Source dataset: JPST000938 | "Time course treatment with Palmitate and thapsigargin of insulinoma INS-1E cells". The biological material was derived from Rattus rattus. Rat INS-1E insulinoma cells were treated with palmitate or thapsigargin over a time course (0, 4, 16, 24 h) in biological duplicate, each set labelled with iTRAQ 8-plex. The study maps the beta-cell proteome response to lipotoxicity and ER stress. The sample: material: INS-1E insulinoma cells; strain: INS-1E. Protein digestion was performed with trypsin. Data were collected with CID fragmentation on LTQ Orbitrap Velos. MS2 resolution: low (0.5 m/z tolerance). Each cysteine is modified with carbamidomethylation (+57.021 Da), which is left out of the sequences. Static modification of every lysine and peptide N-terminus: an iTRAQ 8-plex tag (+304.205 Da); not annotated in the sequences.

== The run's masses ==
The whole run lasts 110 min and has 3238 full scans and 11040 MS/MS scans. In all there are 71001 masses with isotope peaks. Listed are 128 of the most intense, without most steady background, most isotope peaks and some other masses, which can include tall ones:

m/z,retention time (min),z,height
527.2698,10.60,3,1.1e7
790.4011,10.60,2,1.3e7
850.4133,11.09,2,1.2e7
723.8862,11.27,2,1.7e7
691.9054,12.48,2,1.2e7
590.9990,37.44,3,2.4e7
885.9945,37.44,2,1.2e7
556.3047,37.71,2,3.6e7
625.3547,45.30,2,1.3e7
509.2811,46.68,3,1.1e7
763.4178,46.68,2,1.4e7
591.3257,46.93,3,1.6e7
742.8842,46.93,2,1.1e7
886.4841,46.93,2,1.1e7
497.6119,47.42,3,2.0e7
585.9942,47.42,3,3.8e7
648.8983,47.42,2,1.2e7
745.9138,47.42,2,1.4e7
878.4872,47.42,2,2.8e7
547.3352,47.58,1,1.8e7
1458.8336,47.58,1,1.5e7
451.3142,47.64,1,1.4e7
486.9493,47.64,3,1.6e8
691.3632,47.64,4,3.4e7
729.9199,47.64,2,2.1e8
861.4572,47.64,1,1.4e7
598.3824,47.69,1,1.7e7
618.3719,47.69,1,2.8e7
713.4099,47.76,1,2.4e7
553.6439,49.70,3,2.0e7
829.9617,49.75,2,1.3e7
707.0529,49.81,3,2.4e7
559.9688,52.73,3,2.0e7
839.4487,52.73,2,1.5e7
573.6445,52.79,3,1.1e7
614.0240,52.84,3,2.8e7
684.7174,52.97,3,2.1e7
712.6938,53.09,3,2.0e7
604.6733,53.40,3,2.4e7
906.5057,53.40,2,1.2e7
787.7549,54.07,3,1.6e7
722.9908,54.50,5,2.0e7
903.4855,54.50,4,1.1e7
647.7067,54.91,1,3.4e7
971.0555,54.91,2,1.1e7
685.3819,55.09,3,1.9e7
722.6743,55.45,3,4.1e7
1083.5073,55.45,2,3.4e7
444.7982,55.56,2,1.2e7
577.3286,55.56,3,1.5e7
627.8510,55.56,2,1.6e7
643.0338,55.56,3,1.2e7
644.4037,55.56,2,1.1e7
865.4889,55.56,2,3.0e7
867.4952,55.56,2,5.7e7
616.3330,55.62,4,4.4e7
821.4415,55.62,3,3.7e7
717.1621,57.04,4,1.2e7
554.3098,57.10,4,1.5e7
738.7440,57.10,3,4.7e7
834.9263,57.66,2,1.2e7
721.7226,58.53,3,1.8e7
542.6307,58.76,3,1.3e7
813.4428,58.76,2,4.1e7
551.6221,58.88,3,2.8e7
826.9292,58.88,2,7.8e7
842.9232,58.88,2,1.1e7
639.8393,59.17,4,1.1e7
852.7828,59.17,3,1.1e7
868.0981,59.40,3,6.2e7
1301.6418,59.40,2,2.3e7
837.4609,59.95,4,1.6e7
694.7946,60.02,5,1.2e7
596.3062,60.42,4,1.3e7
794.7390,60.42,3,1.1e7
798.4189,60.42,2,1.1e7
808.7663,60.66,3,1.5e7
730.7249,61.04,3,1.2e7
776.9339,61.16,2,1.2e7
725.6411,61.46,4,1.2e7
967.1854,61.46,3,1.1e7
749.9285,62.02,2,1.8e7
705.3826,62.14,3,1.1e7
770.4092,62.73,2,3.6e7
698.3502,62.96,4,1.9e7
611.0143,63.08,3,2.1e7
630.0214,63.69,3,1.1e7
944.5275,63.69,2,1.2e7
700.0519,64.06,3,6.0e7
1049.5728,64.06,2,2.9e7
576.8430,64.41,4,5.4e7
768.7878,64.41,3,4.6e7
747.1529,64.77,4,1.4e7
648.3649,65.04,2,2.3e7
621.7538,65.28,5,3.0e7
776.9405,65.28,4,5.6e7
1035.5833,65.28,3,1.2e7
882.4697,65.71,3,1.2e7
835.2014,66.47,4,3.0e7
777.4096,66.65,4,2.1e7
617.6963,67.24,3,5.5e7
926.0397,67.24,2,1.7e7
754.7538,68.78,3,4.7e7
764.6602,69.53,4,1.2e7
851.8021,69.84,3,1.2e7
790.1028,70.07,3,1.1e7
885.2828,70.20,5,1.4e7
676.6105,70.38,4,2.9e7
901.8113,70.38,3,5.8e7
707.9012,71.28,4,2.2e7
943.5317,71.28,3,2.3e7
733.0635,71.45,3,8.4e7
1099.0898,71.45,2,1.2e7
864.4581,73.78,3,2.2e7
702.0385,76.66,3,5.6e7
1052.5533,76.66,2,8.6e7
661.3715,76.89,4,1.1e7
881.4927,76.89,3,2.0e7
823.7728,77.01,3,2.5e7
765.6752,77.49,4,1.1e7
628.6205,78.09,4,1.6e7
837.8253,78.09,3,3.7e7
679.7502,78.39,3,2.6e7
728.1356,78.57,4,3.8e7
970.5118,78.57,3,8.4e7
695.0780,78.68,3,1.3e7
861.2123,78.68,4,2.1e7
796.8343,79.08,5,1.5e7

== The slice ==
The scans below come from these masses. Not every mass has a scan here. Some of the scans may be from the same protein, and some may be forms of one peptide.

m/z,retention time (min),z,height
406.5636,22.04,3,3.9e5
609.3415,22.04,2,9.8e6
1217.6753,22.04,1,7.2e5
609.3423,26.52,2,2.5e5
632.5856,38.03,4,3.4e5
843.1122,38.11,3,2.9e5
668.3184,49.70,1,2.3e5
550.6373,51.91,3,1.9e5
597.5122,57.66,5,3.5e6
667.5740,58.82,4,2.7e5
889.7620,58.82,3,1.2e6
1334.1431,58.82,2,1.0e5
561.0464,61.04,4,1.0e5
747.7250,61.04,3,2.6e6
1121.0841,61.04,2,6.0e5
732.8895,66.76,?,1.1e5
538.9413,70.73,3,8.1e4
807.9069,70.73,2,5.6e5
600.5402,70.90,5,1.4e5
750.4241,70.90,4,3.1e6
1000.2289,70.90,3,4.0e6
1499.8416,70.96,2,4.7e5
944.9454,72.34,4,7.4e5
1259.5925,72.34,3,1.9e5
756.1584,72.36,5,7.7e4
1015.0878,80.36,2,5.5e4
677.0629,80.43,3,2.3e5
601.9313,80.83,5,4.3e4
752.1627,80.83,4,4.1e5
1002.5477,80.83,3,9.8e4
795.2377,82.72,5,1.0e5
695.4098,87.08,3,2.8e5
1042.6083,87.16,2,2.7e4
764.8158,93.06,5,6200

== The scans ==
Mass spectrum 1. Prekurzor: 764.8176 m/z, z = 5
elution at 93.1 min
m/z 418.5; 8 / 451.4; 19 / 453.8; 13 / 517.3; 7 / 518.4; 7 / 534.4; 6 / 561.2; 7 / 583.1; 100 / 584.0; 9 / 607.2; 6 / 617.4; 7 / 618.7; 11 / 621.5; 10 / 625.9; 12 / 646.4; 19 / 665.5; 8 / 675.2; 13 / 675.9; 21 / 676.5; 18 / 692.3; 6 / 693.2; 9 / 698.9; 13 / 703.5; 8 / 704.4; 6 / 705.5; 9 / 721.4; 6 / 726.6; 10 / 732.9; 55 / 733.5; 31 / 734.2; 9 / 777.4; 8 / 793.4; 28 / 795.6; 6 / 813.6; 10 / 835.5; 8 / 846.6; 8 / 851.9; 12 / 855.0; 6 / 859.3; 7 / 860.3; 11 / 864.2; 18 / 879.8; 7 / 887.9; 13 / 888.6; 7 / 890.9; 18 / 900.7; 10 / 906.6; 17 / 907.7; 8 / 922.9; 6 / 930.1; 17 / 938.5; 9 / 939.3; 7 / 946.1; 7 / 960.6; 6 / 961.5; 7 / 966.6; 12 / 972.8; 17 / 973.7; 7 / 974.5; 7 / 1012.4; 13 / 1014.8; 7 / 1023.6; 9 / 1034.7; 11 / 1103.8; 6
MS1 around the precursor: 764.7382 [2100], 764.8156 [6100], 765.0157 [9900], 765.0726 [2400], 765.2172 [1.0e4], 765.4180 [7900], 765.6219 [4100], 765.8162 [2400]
Matches:
#1 IVEFLQSFDEITAM[Oxidation]TGD[Dehydrated]GVNDAPALKK (more likely than not)
#2 IVEFLQSFDEITAM[Oxidation]TGDGVND[Dehydrated]APALKK (less likely)
#3 IVEFLQSFDEITAM[Oxidation]T[Dehydrated]GDGVNDAPALKK (less likely)
Too few site-determining ions to place the modification firmly.
From: Sarcoplasmic/endoplasmic reticulum calcium ATPase 2 (Atp2a2, P11507, Rattus norvegicus)
Identified fragments (best match):
451.4 → y1
517.3 → b2
534.4 → y4++
583.1 → y5++
618.7 → y6++
646.4 → b3
698.9 → y15+++
732.9 → y8++ or y16+++
793.4 → b4
906.6 → b5
907.7 → b5 13C
938.5 → y13++
1012.4 → y14++
1023.6 → b15++
1034.7 → b6

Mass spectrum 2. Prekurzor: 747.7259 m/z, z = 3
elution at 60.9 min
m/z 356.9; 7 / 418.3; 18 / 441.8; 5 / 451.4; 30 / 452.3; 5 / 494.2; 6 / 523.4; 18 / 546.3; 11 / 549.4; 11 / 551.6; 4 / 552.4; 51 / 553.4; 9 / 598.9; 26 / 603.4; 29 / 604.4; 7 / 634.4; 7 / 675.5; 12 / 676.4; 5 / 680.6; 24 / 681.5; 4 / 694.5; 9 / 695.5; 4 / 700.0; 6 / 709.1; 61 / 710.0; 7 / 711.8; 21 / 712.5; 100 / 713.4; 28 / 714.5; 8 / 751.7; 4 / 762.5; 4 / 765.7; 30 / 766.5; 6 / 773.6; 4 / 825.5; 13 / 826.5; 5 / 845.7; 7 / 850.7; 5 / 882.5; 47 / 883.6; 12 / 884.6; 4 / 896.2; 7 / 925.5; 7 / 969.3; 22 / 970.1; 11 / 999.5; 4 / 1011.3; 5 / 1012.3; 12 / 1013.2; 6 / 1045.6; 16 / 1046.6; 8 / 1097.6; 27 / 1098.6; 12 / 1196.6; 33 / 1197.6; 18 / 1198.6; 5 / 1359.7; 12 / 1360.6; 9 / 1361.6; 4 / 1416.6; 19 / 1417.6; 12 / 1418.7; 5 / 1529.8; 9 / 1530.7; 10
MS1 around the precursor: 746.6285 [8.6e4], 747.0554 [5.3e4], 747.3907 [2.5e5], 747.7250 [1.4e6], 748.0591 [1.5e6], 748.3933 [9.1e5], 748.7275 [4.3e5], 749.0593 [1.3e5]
Matches:
#1 IQESYGDVYGICTK (almost certain)
From: Plasma membrane calcium-transporting ATPase 1 (Atp2b1, P11505, Rattus norvegicus)
Identified fragments:
356.9 → y3++
418.3 → b1
441.8 → y5++
451.4 → y1
452.3 → y1 13C
523.4 → y6++
546.3 → b2
549.4 → b7++
552.4 → y2
553.4 → y2 13C
598.9 → b8++
675.5 → b3
676.4 → b3 13C
680.6 → b9++
694.5 → y3-H2O
695.5 → y3-H2O 13C
700.0 → b10-H2O++
709.1 → b10++
712.5 → y3
713.4 → y3 13C
762.5 → b4
765.7 → b11++
825.5 → y4
826.5 → y4 13C
845.7 → b12++
882.5 → y5
883.6 → y5 13C
896.2 → b13++
925.5 → b5
1045.6 → y6
1046.6 → y6 13C
1097.6 → b7
1098.6 → b7 13C
1196.6 → b8
1197.6 → b8 13C
1359.7 → b9
1360.6 → b9 13C
1416.6 → b10
1417.6 → b10 13C
1529.8 → b11
1530.7 → b11 13C

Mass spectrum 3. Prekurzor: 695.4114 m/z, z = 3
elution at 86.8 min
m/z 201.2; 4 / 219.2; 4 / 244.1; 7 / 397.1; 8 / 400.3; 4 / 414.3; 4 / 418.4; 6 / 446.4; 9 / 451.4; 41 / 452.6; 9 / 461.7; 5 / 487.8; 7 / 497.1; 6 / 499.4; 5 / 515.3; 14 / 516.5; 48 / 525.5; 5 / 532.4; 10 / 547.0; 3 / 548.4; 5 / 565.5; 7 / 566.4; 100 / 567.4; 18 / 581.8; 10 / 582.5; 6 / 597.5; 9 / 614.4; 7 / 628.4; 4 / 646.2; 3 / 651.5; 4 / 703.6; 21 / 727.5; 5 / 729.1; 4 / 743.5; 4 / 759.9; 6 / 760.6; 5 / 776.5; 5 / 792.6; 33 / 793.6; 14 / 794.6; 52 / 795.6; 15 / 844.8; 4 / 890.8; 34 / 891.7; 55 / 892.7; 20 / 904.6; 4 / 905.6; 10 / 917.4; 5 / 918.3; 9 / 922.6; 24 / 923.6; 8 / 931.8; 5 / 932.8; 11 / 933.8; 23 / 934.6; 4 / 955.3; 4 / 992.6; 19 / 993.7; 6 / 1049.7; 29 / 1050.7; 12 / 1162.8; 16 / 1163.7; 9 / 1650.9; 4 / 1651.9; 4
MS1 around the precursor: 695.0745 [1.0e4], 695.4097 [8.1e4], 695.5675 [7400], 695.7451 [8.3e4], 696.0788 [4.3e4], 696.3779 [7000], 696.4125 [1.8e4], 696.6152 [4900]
Matches:
#1 LNFIVTGLQDIDK (almost certain)
From: Mediator of RNA polymerase II transcription subunit 10 (Med10, D4A7K6, Rattus norvegicus)
Identified fragments:
418.4 → b1
446.4 → b5++
451.4 → y1
452.6 → y1 13C
487.8 → b6-H2O++
497.1 → b6++
515.3 → b2-NH3
516.5 → b7-H2O++
525.5 → b7++
532.4 → b2
547.0 → y7++
548.4 → y2-H2O
566.4 → y2
567.4 → y2 13C
581.8 → b8++
597.5 → y8++
646.2 → b9++
651.5 → a3
703.6 → y10++ or b10++
759.9 → b11++
776.5 → y4-H2O
792.6 → b4
793.6 → b4 13C
794.6 → y4
795.6 → y4 13C
891.7 → b5
892.7 → b5 13C
904.6 → y5-H2O
905.6 → y5-NH3
922.6 → y5
923.6 → y5 13C
992.6 → b6
993.7 → b6 13C
1049.7 → b7
1050.7 → b7 13C
1162.8 → b8
1163.7 → b8 13C

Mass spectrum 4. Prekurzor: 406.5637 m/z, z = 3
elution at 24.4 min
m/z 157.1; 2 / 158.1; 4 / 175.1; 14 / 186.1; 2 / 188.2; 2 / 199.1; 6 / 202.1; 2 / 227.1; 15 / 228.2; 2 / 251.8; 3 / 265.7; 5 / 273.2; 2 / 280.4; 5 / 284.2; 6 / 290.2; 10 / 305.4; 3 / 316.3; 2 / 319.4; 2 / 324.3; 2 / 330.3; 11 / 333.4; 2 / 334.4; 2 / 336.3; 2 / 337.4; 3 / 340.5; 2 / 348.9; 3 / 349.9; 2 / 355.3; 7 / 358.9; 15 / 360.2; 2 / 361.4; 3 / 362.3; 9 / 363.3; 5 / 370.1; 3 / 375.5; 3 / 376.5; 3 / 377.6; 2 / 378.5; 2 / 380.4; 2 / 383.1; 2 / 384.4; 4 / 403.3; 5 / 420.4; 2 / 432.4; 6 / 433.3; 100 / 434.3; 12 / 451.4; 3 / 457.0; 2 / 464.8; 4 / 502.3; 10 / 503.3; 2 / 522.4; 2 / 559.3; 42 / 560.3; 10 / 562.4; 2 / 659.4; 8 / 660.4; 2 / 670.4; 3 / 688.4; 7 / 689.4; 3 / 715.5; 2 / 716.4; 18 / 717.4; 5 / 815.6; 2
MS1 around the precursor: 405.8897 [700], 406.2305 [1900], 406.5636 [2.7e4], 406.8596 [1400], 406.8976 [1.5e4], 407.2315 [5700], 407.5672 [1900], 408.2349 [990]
Matches:
#1 GAPEGVIDR (almost certain)
From: Sarcoplasmic/endoplasmic reticulum calcium ATPase 2 (Atp2a2, P11507, Rattus norvegicus) (or a close relative)
Identified fragments:
158.1 → y1-NH3
175.1 → y1
251.8 → y4++
280.4 → y5++
290.2 → y2
330.3 → b4++
358.9 → b5++
362.3 → b1
403.3 → y3
433.3 → b2
434.3 → b2 13C
464.8 → b7++
502.3 → y4
503.3 → y4 13C
559.3 → y5
560.3 → y5 13C
659.4 → b4
660.4 → b4 13C
670.4 → y6-H2O
688.4 → y6
689.4 → y6 13C
716.4 → b5
717.4 → b5 13C
815.6 → b6

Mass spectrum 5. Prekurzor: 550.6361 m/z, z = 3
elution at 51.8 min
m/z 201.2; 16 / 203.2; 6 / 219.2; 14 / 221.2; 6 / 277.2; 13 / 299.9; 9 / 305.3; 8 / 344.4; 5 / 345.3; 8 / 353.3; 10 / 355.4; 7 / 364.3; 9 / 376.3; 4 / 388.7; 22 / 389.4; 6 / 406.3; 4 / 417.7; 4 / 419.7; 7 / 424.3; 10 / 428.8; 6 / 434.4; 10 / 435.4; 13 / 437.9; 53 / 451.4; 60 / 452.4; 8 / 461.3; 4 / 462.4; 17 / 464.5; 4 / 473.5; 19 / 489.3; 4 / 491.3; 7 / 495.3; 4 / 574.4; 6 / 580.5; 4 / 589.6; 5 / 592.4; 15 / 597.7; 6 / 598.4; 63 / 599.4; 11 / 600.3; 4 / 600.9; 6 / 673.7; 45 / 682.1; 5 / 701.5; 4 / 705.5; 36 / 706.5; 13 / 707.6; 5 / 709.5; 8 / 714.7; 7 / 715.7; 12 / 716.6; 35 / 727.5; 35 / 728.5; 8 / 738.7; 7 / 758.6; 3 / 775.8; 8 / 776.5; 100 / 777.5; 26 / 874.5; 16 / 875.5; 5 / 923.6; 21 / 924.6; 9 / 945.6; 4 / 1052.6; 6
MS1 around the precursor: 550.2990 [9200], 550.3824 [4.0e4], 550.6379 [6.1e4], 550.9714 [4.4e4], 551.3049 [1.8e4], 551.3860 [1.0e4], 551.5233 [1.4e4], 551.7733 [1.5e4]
Matches:
#1 ADTLAFEM[Oxidation]K (almost certain)
From: Hook microtubule-tethering protein 1 (Hook1, A0ABK0LH30, Rattus norvegicus)
Identified fragments:
299.9 → y2++
344.4 → b4-H2O++
353.3 → b4++
364.3 → y3++
376.3 → b1
388.7 → b5++
434.4 → y1-NH3
437.9 → y4++
451.4 → y1
452.4 → y1 13C
462.4 → b6++
473.5 → y5++
491.3 → b2
574.4 → b3-H2O
592.4 → b3
598.4 → y2
599.4 → y2 13C
705.5 → b4
706.5 → b4 13C
709.5 → y3-H2O
727.5 → y3
728.5 → y3 13C
758.6 → b5-H2O
776.5 → b5
777.5 → b5 13C
874.5 → y4
875.5 → y4 13C
923.6 → b6
924.6 → b6 13C
945.6 → y5
1052.6 → b7

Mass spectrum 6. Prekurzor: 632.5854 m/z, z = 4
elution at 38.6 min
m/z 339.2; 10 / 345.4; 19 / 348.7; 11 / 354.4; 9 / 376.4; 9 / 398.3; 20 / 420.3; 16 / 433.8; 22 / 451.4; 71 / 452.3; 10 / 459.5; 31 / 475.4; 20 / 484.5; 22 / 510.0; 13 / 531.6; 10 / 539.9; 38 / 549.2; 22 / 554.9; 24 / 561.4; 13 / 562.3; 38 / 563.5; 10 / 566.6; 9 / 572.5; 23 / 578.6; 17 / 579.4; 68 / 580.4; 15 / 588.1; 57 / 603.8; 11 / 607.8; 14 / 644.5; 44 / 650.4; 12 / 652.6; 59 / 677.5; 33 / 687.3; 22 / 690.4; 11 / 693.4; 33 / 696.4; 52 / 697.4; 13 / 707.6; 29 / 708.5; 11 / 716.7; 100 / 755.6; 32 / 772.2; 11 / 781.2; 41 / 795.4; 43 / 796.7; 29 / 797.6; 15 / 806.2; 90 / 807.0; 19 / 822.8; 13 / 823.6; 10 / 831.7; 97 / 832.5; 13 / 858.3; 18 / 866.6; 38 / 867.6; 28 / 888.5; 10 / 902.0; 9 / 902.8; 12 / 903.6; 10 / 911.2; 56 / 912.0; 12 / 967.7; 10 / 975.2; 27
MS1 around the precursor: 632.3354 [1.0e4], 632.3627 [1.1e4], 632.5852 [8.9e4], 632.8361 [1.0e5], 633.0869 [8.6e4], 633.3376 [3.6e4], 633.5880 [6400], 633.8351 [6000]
Matches:
#1 DEM[Oxidation]VATEQERTPLQQK (almost certain)
From: Sarcoplasmic/endoplasmic reticulum calcium ATPase 2 (Atp2a2, P11507, Rattus norvegicus)
Identified fragments:
354.4 → y3++
420.3 → b1
451.4 → y1
452.3 → y1 13C
459.5 → y5++
579.4 → y2
580.4 → y2 13C
588.1 → y7++
652.6 → y8++
677.5 → b9++
690.4 → y3-NH3
696.4 → b3
697.4 → b3 13C
707.6 → y3 or y9-H2O++
716.7 → y9++
755.6 → b10++
781.2 → y10++
795.4 → b4
806.2 → b11++
831.7 → y11++
911.2 → b13++
975.2 → b14++

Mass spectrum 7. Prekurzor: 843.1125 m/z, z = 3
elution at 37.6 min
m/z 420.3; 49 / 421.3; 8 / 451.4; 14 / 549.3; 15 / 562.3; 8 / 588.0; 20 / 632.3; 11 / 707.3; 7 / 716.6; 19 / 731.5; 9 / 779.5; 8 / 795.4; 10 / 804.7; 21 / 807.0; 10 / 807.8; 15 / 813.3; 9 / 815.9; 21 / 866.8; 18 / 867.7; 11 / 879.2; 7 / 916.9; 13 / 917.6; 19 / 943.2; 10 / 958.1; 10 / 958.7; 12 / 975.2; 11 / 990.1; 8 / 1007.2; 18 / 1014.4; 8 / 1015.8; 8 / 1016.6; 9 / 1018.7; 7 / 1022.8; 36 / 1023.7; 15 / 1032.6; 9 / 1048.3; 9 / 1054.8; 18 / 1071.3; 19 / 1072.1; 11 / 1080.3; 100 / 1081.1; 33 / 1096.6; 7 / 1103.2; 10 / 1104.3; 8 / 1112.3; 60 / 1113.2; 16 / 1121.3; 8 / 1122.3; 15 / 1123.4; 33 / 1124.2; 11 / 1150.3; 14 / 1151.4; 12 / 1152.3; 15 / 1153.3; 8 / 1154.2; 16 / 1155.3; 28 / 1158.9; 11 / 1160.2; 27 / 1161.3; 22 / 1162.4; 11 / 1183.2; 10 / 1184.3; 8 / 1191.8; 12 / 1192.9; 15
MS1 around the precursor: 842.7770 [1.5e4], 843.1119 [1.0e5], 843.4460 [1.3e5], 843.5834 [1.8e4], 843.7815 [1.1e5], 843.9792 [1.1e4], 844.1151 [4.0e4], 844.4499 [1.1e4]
The same neutral mass as scan 6, in a different charge state. Shared peaks include scan 6's b1, b4, b14++, y1 and y9++.
Matches:
#1 DEM[Oxidation]VATEQERTPLQQK (almost certain)
From: Sarcoplasmic/endoplasmic reticulum calcium ATPase 2 (Atp2a2, P11507, Rattus norvegicus)
Identified fragments:
420.3 → b1
421.3 → b1 13C
451.4 → y1
549.3 → b2
562.3 → y2-NH3
716.6 → y9++
795.4 → b4
916.9 → y13++
917.6 → y5
975.2 → b14++
990.1 → y14++
1018.7 → y6
1054.8 → y15++
1096.6 → b7

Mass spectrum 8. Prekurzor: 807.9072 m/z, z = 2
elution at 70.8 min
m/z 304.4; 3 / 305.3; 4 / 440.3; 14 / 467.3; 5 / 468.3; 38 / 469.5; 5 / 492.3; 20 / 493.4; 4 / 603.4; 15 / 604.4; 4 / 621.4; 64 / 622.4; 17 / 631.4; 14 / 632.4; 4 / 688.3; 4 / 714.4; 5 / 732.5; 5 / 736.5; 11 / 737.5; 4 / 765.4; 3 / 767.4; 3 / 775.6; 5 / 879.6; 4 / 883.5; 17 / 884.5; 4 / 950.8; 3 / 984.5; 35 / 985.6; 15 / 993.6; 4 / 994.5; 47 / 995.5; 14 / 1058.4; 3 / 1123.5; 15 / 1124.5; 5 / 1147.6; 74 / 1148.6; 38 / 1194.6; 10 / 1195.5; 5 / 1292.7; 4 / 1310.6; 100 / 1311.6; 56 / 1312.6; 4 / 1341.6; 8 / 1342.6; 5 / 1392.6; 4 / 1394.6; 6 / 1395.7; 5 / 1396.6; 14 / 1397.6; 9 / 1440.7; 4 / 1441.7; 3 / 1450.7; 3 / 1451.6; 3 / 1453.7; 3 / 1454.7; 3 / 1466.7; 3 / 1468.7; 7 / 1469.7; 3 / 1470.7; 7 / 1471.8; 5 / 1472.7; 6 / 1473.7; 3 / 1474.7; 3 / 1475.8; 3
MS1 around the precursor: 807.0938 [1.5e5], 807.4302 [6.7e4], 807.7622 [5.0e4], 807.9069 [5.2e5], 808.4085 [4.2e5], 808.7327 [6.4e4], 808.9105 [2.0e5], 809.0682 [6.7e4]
Matches:
#1 YYTFDEAFVR (almost certain)
From: Fibroblast growth factor (Acidic) intracellular binding protein, isoform CRA_d (Fibp, A6HZ60, Rattus norvegicus)
Identified fragments:
440.3 → a1
468.3 → b1
469.5 → b1 13C
492.3 → y4
493.4 → y4 13C
603.4 → a2
621.4 → y5
622.4 → y5 13C
631.4 → b2
632.4 → b2 13C
714.4 → b3-H2O
732.5 → b3
736.5 → y6
737.5 → y6 13C
879.6 → b4
883.5 → y7
884.5 → y7 13C
984.5 → y8
985.6 → y8 13C
994.5 → b5
995.5 → b5 13C
1123.5 → b6
1124.5 → b6 13C
1147.6 → y9
1148.6 → y9 13C
1194.6 → b7
1195.5 → b7 13C
1341.6 → b8
1342.6 → b8 13C
1440.7 → b9
1441.7 → b9 13C

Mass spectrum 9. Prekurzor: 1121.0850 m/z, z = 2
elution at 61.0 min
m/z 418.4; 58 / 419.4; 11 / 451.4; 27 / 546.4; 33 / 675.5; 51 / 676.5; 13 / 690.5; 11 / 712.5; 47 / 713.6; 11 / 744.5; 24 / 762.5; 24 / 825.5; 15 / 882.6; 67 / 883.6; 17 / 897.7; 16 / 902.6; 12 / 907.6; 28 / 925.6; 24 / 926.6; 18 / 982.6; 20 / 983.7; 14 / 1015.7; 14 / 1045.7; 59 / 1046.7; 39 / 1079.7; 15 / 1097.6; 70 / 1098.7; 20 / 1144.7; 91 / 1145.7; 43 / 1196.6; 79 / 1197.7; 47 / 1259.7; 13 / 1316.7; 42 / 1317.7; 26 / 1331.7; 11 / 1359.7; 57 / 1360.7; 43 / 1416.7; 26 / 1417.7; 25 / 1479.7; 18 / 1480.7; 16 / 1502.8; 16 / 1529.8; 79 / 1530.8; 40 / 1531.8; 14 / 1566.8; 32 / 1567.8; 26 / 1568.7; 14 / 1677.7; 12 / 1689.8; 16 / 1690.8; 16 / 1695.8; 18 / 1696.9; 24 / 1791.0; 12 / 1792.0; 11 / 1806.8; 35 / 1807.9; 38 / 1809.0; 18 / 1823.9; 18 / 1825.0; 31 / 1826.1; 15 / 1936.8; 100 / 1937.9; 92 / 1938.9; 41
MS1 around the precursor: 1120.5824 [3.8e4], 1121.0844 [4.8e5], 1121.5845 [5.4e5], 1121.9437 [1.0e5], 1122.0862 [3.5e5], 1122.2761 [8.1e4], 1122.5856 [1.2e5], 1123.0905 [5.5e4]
The same neutral mass as scan 2, in a different charge state and at about the same time. Recurring here: that scan's b9, b10, b11, y1, y3, y4, y5 and y6.
Matches:
#1 IQESYGDVYGICTK (almost certain)
From: Plasma membrane calcium-transporting ATPase 1 (Atp2b1, P11505, Rattus norvegicus)
Identified fragments:
418.4 → b1
419.4 → b1 13C
451.4 → y1
546.4 → b2
675.5 → b3
676.5 → b3 13C
712.5 → y3
713.6 → y3 13C
744.5 → b4-H2O
762.5 → b4
825.5 → y4
882.6 → y5
883.6 → y5 13C
897.7 → a5
907.6 → b5-H2O
925.6 → b5
982.6 → b6
983.7 → b6 13C
1045.7 → y6
1046.7 → y6 13C
1097.6 → b7
1098.7 → b7 13C
1144.7 → y7
1145.7 → y7 13C
1196.6 → b8
1197.7 → b8 13C
1259.7 → y8
1316.7 → y9
1317.7 → y9 13C
1331.7 → a9
1359.7 → b9
1360.7 → b9 13C
1416.7 → b10
1417.7 → b10 13C
1479.7 → y10
1480.7 → y10 13C
1529.8 → b11
1530.8 → b11 13C
1566.8 → y11
1567.8 → y11 13C
1689.8 → b12
1690.8 → b12 13C
1695.8 → y12
1791.0 → b13
1792.0 → b13 13C
1823.9 → y13

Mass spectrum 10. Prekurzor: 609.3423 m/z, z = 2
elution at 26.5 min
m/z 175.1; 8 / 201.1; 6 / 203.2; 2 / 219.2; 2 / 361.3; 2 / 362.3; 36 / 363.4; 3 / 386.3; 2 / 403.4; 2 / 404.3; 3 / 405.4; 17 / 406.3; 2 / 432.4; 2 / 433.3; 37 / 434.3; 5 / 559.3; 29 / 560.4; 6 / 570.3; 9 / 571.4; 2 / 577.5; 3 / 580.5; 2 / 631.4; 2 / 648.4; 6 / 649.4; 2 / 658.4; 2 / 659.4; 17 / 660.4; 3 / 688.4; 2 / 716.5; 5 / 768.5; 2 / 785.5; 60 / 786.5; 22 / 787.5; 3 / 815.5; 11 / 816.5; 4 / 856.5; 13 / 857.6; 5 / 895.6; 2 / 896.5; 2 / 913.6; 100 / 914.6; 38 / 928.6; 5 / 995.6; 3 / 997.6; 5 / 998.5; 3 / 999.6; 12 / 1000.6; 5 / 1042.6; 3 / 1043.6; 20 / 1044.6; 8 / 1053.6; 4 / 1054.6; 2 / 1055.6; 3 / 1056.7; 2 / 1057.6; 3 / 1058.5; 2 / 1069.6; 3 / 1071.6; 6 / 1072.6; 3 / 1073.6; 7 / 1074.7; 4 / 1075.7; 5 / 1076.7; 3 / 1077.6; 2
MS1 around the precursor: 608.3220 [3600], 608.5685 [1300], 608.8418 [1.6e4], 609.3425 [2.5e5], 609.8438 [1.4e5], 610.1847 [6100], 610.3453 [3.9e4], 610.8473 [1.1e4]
Same neutral mass as scan 4, at another charge, but 2 min later. The peaks in common include scan 4's b2, b4, b5, b6, y1, y3, y5 and y6.
Matches:
#1 GAPEGVIDR (almost certain)
From: Sarcoplasmic/endoplasmic reticulum calcium ATPase 2 (Atp2a2, P11507, Rattus norvegicus) (or a close relative)
Identified fragments:
175.1 → y1
362.3 → b1
363.4 → b1 13C
386.3 → y3-NH3
403.4 → y3
405.4 → a2
433.3 → b2
434.3 → b2 13C
559.3 → y5
560.4 → y5 13C
659.4 → b4
660.4 → b4 13C
688.4 → y6
716.5 → b5
768.5 → y7-NH3
785.5 → y7
786.5 → y7 13C
815.5 → b6
816.5 → b6 13C
856.5 → y8
857.6 → y8 13C
928.6 → b7
1043.6 → b8
1044.6 → b8 13C

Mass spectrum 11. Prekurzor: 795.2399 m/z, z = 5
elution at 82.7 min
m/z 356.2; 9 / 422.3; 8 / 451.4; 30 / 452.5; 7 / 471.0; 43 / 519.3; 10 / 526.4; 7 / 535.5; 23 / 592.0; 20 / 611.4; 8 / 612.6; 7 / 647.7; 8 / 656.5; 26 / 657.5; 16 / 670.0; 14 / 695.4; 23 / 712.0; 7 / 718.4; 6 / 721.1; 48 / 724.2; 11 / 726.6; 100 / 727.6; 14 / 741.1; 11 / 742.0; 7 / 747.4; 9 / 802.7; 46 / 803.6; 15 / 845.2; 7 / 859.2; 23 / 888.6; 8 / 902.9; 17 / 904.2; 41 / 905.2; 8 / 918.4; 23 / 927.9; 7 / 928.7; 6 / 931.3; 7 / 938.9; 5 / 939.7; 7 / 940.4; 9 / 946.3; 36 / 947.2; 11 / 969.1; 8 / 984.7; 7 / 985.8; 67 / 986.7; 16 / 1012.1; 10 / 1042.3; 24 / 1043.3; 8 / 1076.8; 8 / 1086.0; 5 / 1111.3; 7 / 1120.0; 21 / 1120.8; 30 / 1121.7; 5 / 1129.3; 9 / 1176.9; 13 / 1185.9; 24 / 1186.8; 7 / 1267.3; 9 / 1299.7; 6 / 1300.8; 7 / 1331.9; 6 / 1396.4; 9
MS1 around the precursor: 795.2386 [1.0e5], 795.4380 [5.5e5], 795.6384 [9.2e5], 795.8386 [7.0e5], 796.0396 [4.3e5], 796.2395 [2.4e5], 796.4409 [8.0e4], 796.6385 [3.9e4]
Matches: not identified

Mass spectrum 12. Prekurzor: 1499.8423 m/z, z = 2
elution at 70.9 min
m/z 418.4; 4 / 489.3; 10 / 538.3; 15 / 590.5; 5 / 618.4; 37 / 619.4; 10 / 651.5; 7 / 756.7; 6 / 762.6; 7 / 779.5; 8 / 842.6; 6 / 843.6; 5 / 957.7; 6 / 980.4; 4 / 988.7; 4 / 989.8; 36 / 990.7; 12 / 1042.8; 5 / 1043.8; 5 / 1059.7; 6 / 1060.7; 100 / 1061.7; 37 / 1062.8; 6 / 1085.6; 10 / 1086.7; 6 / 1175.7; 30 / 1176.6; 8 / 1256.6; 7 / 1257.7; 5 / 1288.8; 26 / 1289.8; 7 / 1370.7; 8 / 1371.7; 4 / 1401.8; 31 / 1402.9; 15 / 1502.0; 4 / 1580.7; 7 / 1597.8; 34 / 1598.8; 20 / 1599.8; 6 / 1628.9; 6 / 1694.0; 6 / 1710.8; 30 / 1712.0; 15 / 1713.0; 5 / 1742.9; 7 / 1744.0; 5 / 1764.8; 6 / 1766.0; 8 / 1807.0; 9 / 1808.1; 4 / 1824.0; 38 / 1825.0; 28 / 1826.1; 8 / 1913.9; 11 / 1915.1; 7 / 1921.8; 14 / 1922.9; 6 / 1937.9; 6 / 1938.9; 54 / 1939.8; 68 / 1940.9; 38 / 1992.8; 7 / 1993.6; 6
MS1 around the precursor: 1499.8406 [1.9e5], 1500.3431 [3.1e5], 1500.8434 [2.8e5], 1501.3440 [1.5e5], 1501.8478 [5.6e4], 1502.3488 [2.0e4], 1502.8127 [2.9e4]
Matches:
#1 LAEPQNQGNNQVLLDAPIQLSK (almost certain)
From: ATP-binding cassette sub-family F member 3 (Abcf3, Q66H39, Rattus norvegicus)
Identified fragments:
418.4 → b1
489.3 → b2
538.3 → y2
590.5 → a3
618.4 → b3
619.4 → b3 13C
651.5 → y3
762.6 → y4-NH3
779.5 → y4
989.8 → y6
990.7 → y6 13C
1060.7 → y7
1061.7 → y7 13C
1085.6 → b7
1086.7 → b7 13C
1175.7 → y8
1176.6 → y8 13C
1256.6 → b9
1257.7 → b9 13C
1288.8 → y9
1289.8 → y9 13C
1370.7 → b10
1371.7 → b10 13C
1401.8 → y10
1402.9 → y10 13C
1580.7 → b12-NH3
1597.8 → b12
1598.8 → b12 13C
1628.9 → y12
1694.0 → b13-NH3
1710.8 → b13
1712.0 → b13 13C
1742.9 → y13
1744.0 → y13 13C
1807.0 → b14-NH3
1808.1 → b14-NH3 13C
1824.0 → b14
1825.0 → b14 13C
1938.9 → b15
1939.8 → b15 13C

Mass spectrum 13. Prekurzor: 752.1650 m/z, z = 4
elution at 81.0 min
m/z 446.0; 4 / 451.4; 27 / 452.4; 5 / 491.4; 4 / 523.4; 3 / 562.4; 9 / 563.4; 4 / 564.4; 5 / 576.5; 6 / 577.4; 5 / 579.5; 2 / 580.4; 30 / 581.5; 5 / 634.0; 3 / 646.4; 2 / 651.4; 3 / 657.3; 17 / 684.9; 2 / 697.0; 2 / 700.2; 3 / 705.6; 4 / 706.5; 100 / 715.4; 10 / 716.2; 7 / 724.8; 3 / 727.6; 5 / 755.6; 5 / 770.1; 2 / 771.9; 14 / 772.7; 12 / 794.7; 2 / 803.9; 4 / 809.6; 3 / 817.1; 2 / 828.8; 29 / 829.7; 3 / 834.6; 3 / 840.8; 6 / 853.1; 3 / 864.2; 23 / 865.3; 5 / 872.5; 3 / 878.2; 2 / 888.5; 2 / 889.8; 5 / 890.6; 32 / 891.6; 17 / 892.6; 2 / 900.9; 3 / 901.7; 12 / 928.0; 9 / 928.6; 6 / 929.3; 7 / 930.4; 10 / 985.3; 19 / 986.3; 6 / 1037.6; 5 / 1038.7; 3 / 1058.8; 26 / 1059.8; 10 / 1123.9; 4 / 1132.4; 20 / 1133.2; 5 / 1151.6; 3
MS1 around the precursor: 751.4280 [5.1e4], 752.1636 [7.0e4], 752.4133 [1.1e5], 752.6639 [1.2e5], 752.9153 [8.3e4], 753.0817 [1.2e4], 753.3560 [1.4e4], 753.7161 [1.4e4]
Matches:
#1 EKDGDLYILAQNFFYEK (almost certain)
From: Heparan sulfate 2-O-sulfotransferase 1 (Hs2st1, G3V7N0, Rattus norvegicus)
Identified fragments:
451.4 → y1
452.4 → y1 13C
562.4 → y2-H2O
580.4 → y2
581.5 → y2 13C
706.5 → b7-H2O++ or b13+++
715.4 → b7++
771.9 → b8++
828.8 → b9++
864.2 → b10++
872.5 → y4-H2O
890.6 → y4
891.6 → y4 13C
928.0 → b11++
985.3 → b12++
1037.6 → y5
1058.8 → b13++
1132.4 → b14++
1151.6 → y6

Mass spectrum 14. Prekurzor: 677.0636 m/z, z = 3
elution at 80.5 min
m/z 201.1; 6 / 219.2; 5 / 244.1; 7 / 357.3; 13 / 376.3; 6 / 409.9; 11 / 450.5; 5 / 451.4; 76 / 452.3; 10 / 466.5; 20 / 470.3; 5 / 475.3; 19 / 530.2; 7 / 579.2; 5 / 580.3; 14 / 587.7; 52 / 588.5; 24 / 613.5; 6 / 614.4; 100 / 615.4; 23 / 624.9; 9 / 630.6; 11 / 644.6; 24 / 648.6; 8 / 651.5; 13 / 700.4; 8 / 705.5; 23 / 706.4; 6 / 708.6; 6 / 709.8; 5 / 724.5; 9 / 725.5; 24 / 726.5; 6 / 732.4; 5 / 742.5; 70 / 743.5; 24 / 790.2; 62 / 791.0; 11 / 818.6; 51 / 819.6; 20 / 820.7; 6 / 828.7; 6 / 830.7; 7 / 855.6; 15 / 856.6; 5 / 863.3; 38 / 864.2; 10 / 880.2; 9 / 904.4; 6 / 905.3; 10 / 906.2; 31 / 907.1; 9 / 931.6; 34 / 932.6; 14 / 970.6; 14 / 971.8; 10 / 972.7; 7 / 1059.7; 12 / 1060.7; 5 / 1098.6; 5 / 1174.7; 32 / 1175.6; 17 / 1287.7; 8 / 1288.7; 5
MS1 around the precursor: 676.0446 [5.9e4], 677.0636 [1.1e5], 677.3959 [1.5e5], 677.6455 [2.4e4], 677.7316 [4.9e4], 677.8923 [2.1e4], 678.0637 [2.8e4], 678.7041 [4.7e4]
Matches:
#1 AVTEILQDIQYK (almost certain)
From: Carbonic anhydrase-related protein (Ca8, Q5PPN4, Rattus norvegicus)
Identified fragments:
376.3 → b1
409.9 → b5++
451.4 → y1
452.3 → y1 13C
466.5 → b6++
475.3 → b2
587.7 → b8++
614.4 → y2
615.4 → y2 13C
644.6 → b9++
705.5 → b4
706.4 → b4 13C
708.6 → b10++
724.5 → y3-H2O
725.5 → y3-NH3
726.5 → y3-NH3 13C
742.5 → y3
743.5 → y3 13C
790.2 → b11++
818.6 → b5
819.6 → b5 13C
855.6 → y4
856.6 → y4 13C
931.6 → b6
932.6 → b6 13C
970.6 → y5
971.8 → y5 13C
1059.7 → b7
1060.7 → b7 13C
1098.6 → y6
1174.7 → b8
1175.6 → b8 13C
1287.7 → b9
1288.7 → b9 13C

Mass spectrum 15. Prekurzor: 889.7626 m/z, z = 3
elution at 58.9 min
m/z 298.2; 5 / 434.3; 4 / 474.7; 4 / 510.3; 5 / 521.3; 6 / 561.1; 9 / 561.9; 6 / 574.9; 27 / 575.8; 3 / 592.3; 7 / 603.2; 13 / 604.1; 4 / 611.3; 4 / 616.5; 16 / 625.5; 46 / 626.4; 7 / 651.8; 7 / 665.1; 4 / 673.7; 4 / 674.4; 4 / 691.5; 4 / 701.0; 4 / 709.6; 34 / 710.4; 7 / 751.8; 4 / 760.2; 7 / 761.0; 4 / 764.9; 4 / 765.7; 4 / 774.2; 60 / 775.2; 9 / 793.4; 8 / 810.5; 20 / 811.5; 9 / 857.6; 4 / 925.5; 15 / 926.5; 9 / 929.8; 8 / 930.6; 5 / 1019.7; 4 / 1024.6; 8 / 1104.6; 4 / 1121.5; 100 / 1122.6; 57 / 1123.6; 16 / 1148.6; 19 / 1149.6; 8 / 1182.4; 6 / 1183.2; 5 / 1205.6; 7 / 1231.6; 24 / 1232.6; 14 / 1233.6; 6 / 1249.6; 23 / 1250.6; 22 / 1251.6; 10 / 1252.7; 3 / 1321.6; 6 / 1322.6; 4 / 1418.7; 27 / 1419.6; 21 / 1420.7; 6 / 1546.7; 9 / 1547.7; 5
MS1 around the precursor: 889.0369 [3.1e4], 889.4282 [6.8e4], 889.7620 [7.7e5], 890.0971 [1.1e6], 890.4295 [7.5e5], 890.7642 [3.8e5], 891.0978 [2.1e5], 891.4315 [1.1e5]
Matches:
#1 ERTPCAETPAEPVDW[Dioxidation]AFAQR (highly likely)
From: Kinesin-like protein KIF1A (Kif1a, F1M4A4, Rattus norvegicus)
Identified fragments:
434.3 → b1
510.3 → b6++
521.3 → y4
574.9 → b7++
592.3 → y5
625.5 → b8++
691.5 → b3
709.6 → b10++ or y12++
764.9 → b11-H2O++
774.2 → b11++
793.4 → y6-NH3
810.5 → y6
811.5 → y6 13C
925.5 → y7
926.5 → y7 13C
929.8 → b14++
1024.6 → y8
1104.6 → y9-NH3
1121.5 → y9
1122.6 → y9 13C
1148.6 → b7
1149.6 → b7 13C
1231.6 → b8-H2O
1249.6 → b8
1321.6 → y11
1322.6 → y11 13C
1418.7 → y12
1419.6 → y12 13C
1546.7 → b11
1547.7 → b11 13C

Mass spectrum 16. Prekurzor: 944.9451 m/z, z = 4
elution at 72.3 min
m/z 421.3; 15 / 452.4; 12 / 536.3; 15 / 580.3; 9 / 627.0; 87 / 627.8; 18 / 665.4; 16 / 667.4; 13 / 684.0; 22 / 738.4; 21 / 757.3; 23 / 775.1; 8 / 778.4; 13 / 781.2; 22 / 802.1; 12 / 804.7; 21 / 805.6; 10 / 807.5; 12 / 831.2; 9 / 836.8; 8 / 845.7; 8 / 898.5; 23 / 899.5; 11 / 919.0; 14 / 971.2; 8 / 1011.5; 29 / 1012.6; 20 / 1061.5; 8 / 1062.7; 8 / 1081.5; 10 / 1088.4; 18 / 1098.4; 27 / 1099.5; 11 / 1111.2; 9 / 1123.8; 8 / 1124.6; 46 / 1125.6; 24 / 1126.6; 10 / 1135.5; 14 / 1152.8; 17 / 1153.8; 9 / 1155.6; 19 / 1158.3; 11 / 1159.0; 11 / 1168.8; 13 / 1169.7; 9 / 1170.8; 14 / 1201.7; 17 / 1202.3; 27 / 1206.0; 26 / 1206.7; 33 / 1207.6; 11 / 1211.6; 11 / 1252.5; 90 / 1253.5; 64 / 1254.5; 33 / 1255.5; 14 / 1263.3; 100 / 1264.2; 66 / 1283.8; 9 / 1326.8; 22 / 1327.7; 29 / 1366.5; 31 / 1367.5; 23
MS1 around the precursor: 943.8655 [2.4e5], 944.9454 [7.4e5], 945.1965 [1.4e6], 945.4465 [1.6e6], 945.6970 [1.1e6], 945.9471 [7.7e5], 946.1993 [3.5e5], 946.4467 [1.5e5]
Matches:
#1 M[Oxidation]QSACLLSDM[Oxidation]ESFKAANPGCCLEDFVR (almost certain)
From: Rab3 GTPase-activating protein catalytic subunit (Fragments) (Rab3gap1, P69735, Rattus norvegicus)
Identified fragments:
421.3 → y3
452.4 → b1
536.3 → y4
580.3 → b2
627.0 → y10++
665.4 → y5
667.4 → b3
684.0 → y11++
738.4 → b4
778.4 → y6
845.7 → b12++
898.5 → b5
899.5 → b5 13C
919.0 → b13++
971.2 → y14++
1011.5 → b6
1012.6 → b6 13C
1088.4 → y16++
1098.4 → y8
1099.5 → y8 13C
1124.6 → b7
1125.6 → b7 13C
1135.5 → b14++
1152.8 → y17++
1155.6 → y9
1170.8 → b15++
1206.0 → b16++
1211.6 → b8
1252.5 → y10
1253.5 → y10 13C
1263.3 → b17++
1283.8 → y19++
1326.8 → b9 or y20++
1366.5 → y11
1367.5 → y11 13C

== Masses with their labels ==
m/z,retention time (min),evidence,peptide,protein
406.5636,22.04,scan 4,GAPEGVIDR,Atp2a2 (or a close relative)
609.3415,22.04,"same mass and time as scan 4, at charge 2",GAPEGVIDR,Atp2a2 (or a close relative)
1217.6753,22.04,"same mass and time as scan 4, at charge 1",GAPEGVIDR,Atp2a2 (or a close relative)
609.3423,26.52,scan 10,GAPEGVIDR,Atp2a2 (or a close relative)
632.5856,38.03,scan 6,DEM[Oxidation]VATEQERTPLQQK,Atp2a2
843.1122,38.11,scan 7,DEM[Oxidation]VATEQERTPLQQK,Atp2a2
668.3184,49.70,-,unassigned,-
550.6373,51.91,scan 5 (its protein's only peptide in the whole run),ADTLAFEM[Oxidation]K,Hook1 (rests on one peptide)
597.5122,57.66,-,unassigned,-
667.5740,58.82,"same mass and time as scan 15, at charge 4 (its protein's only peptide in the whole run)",ERTPCAETPAEPVDW[Dioxidation]AFAQR,Kif1a (rests on one peptide)
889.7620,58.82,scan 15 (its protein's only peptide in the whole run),ERTPCAETPAEPVDW[Dioxidation]AFAQR,Kif1a (rests on one peptide)
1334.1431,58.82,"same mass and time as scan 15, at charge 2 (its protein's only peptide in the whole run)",ERTPCAETPAEPVDW[Dioxidation]AFAQR,Kif1a (rests on one peptide)
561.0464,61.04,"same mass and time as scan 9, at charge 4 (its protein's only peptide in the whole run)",IQESYGDVYGICTK,Atp2b1 (rests on one peptide)
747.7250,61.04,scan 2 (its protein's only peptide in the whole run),IQESYGDVYGICTK,Atp2b1 (rests on one peptide)
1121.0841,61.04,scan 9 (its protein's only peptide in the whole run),IQESYGDVYGICTK,Atp2b1 (rests on one peptide)
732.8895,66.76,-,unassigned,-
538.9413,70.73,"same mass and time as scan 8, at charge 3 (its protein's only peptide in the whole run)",YYTFDEAFVR,Fibp (rests on one peptide)
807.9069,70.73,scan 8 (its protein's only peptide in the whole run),YYTFDEAFVR,Fibp (rests on one peptide)
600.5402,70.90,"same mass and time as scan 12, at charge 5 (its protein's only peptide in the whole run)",LAEPQNQGNNQVLLDAPIQLSK,Abcf3 (rests on one peptide)
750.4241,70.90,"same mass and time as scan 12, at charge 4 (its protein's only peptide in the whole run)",LAEPQNQGNNQVLLDAPIQLSK,Abcf3 (rests on one peptide)
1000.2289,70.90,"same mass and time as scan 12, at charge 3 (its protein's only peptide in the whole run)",LAEPQNQGNNQVLLDAPIQLSK,Abcf3 (rests on one peptide)
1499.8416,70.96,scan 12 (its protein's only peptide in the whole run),LAEPQNQGNNQVLLDAPIQLSK,Abcf3 (rests on one peptide)
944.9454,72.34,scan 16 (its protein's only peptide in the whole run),M[Oxidation]QSACLLSDM[Oxidation]ESFKAANPGCCLEDFVR,Rab3gap1 (rests on one peptide)
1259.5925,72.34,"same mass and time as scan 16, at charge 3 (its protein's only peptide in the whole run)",M[Oxidation]QSACLLSDM[Oxidation]ESFKAANPGCCLEDFVR,Rab3gap1 (rests on one peptide)
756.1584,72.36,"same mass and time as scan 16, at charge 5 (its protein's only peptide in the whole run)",M[Oxidation]QSACLLSDM[Oxidation]ESFKAANPGCCLEDFVR,Rab3gap1 (rests on one peptide)
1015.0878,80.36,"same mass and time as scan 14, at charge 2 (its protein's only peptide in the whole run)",AVTEILQDIQYK,Ca8 (rests on one peptide)
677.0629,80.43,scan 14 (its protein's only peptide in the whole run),AVTEILQDIQYK,Ca8 (rests on one peptide)
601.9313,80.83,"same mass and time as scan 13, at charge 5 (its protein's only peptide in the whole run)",EKDGDLYILAQNFFYEK,Hs2st1 (rests on one peptide)
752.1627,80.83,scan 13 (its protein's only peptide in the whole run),EKDGDLYILAQNFFYEK,Hs2st1 (rests on one peptide)
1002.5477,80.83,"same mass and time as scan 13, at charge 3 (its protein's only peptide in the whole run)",EKDGDLYILAQNFFYEK,Hs2st1 (rests on one peptide)
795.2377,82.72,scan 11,unassigned,-
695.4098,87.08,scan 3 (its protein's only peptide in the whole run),LNFIVTGLQDIDK,Med10 (rests on one peptide)
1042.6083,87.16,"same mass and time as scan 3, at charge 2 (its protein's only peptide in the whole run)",LNFIVTGLQDIDK,Med10 (rests on one peptide)
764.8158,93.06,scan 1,IVEFLQSFDEITAM[Oxidation]TGD[Dehydrated]GVNDAPALKK (site uncertain),Atp2a2

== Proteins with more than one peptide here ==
- Scans 1, 4, 6, 7 and 10: 3 peptides of Sarcoplasmic/endoplasmic reticulum calcium ATPase 2 (Atp2a2, P11507, Rattus norvegicus). These scans cover residues 237-252, 515-523 and 686-712 of its 1043 residues. 1 of the peptides could also come from a close relative.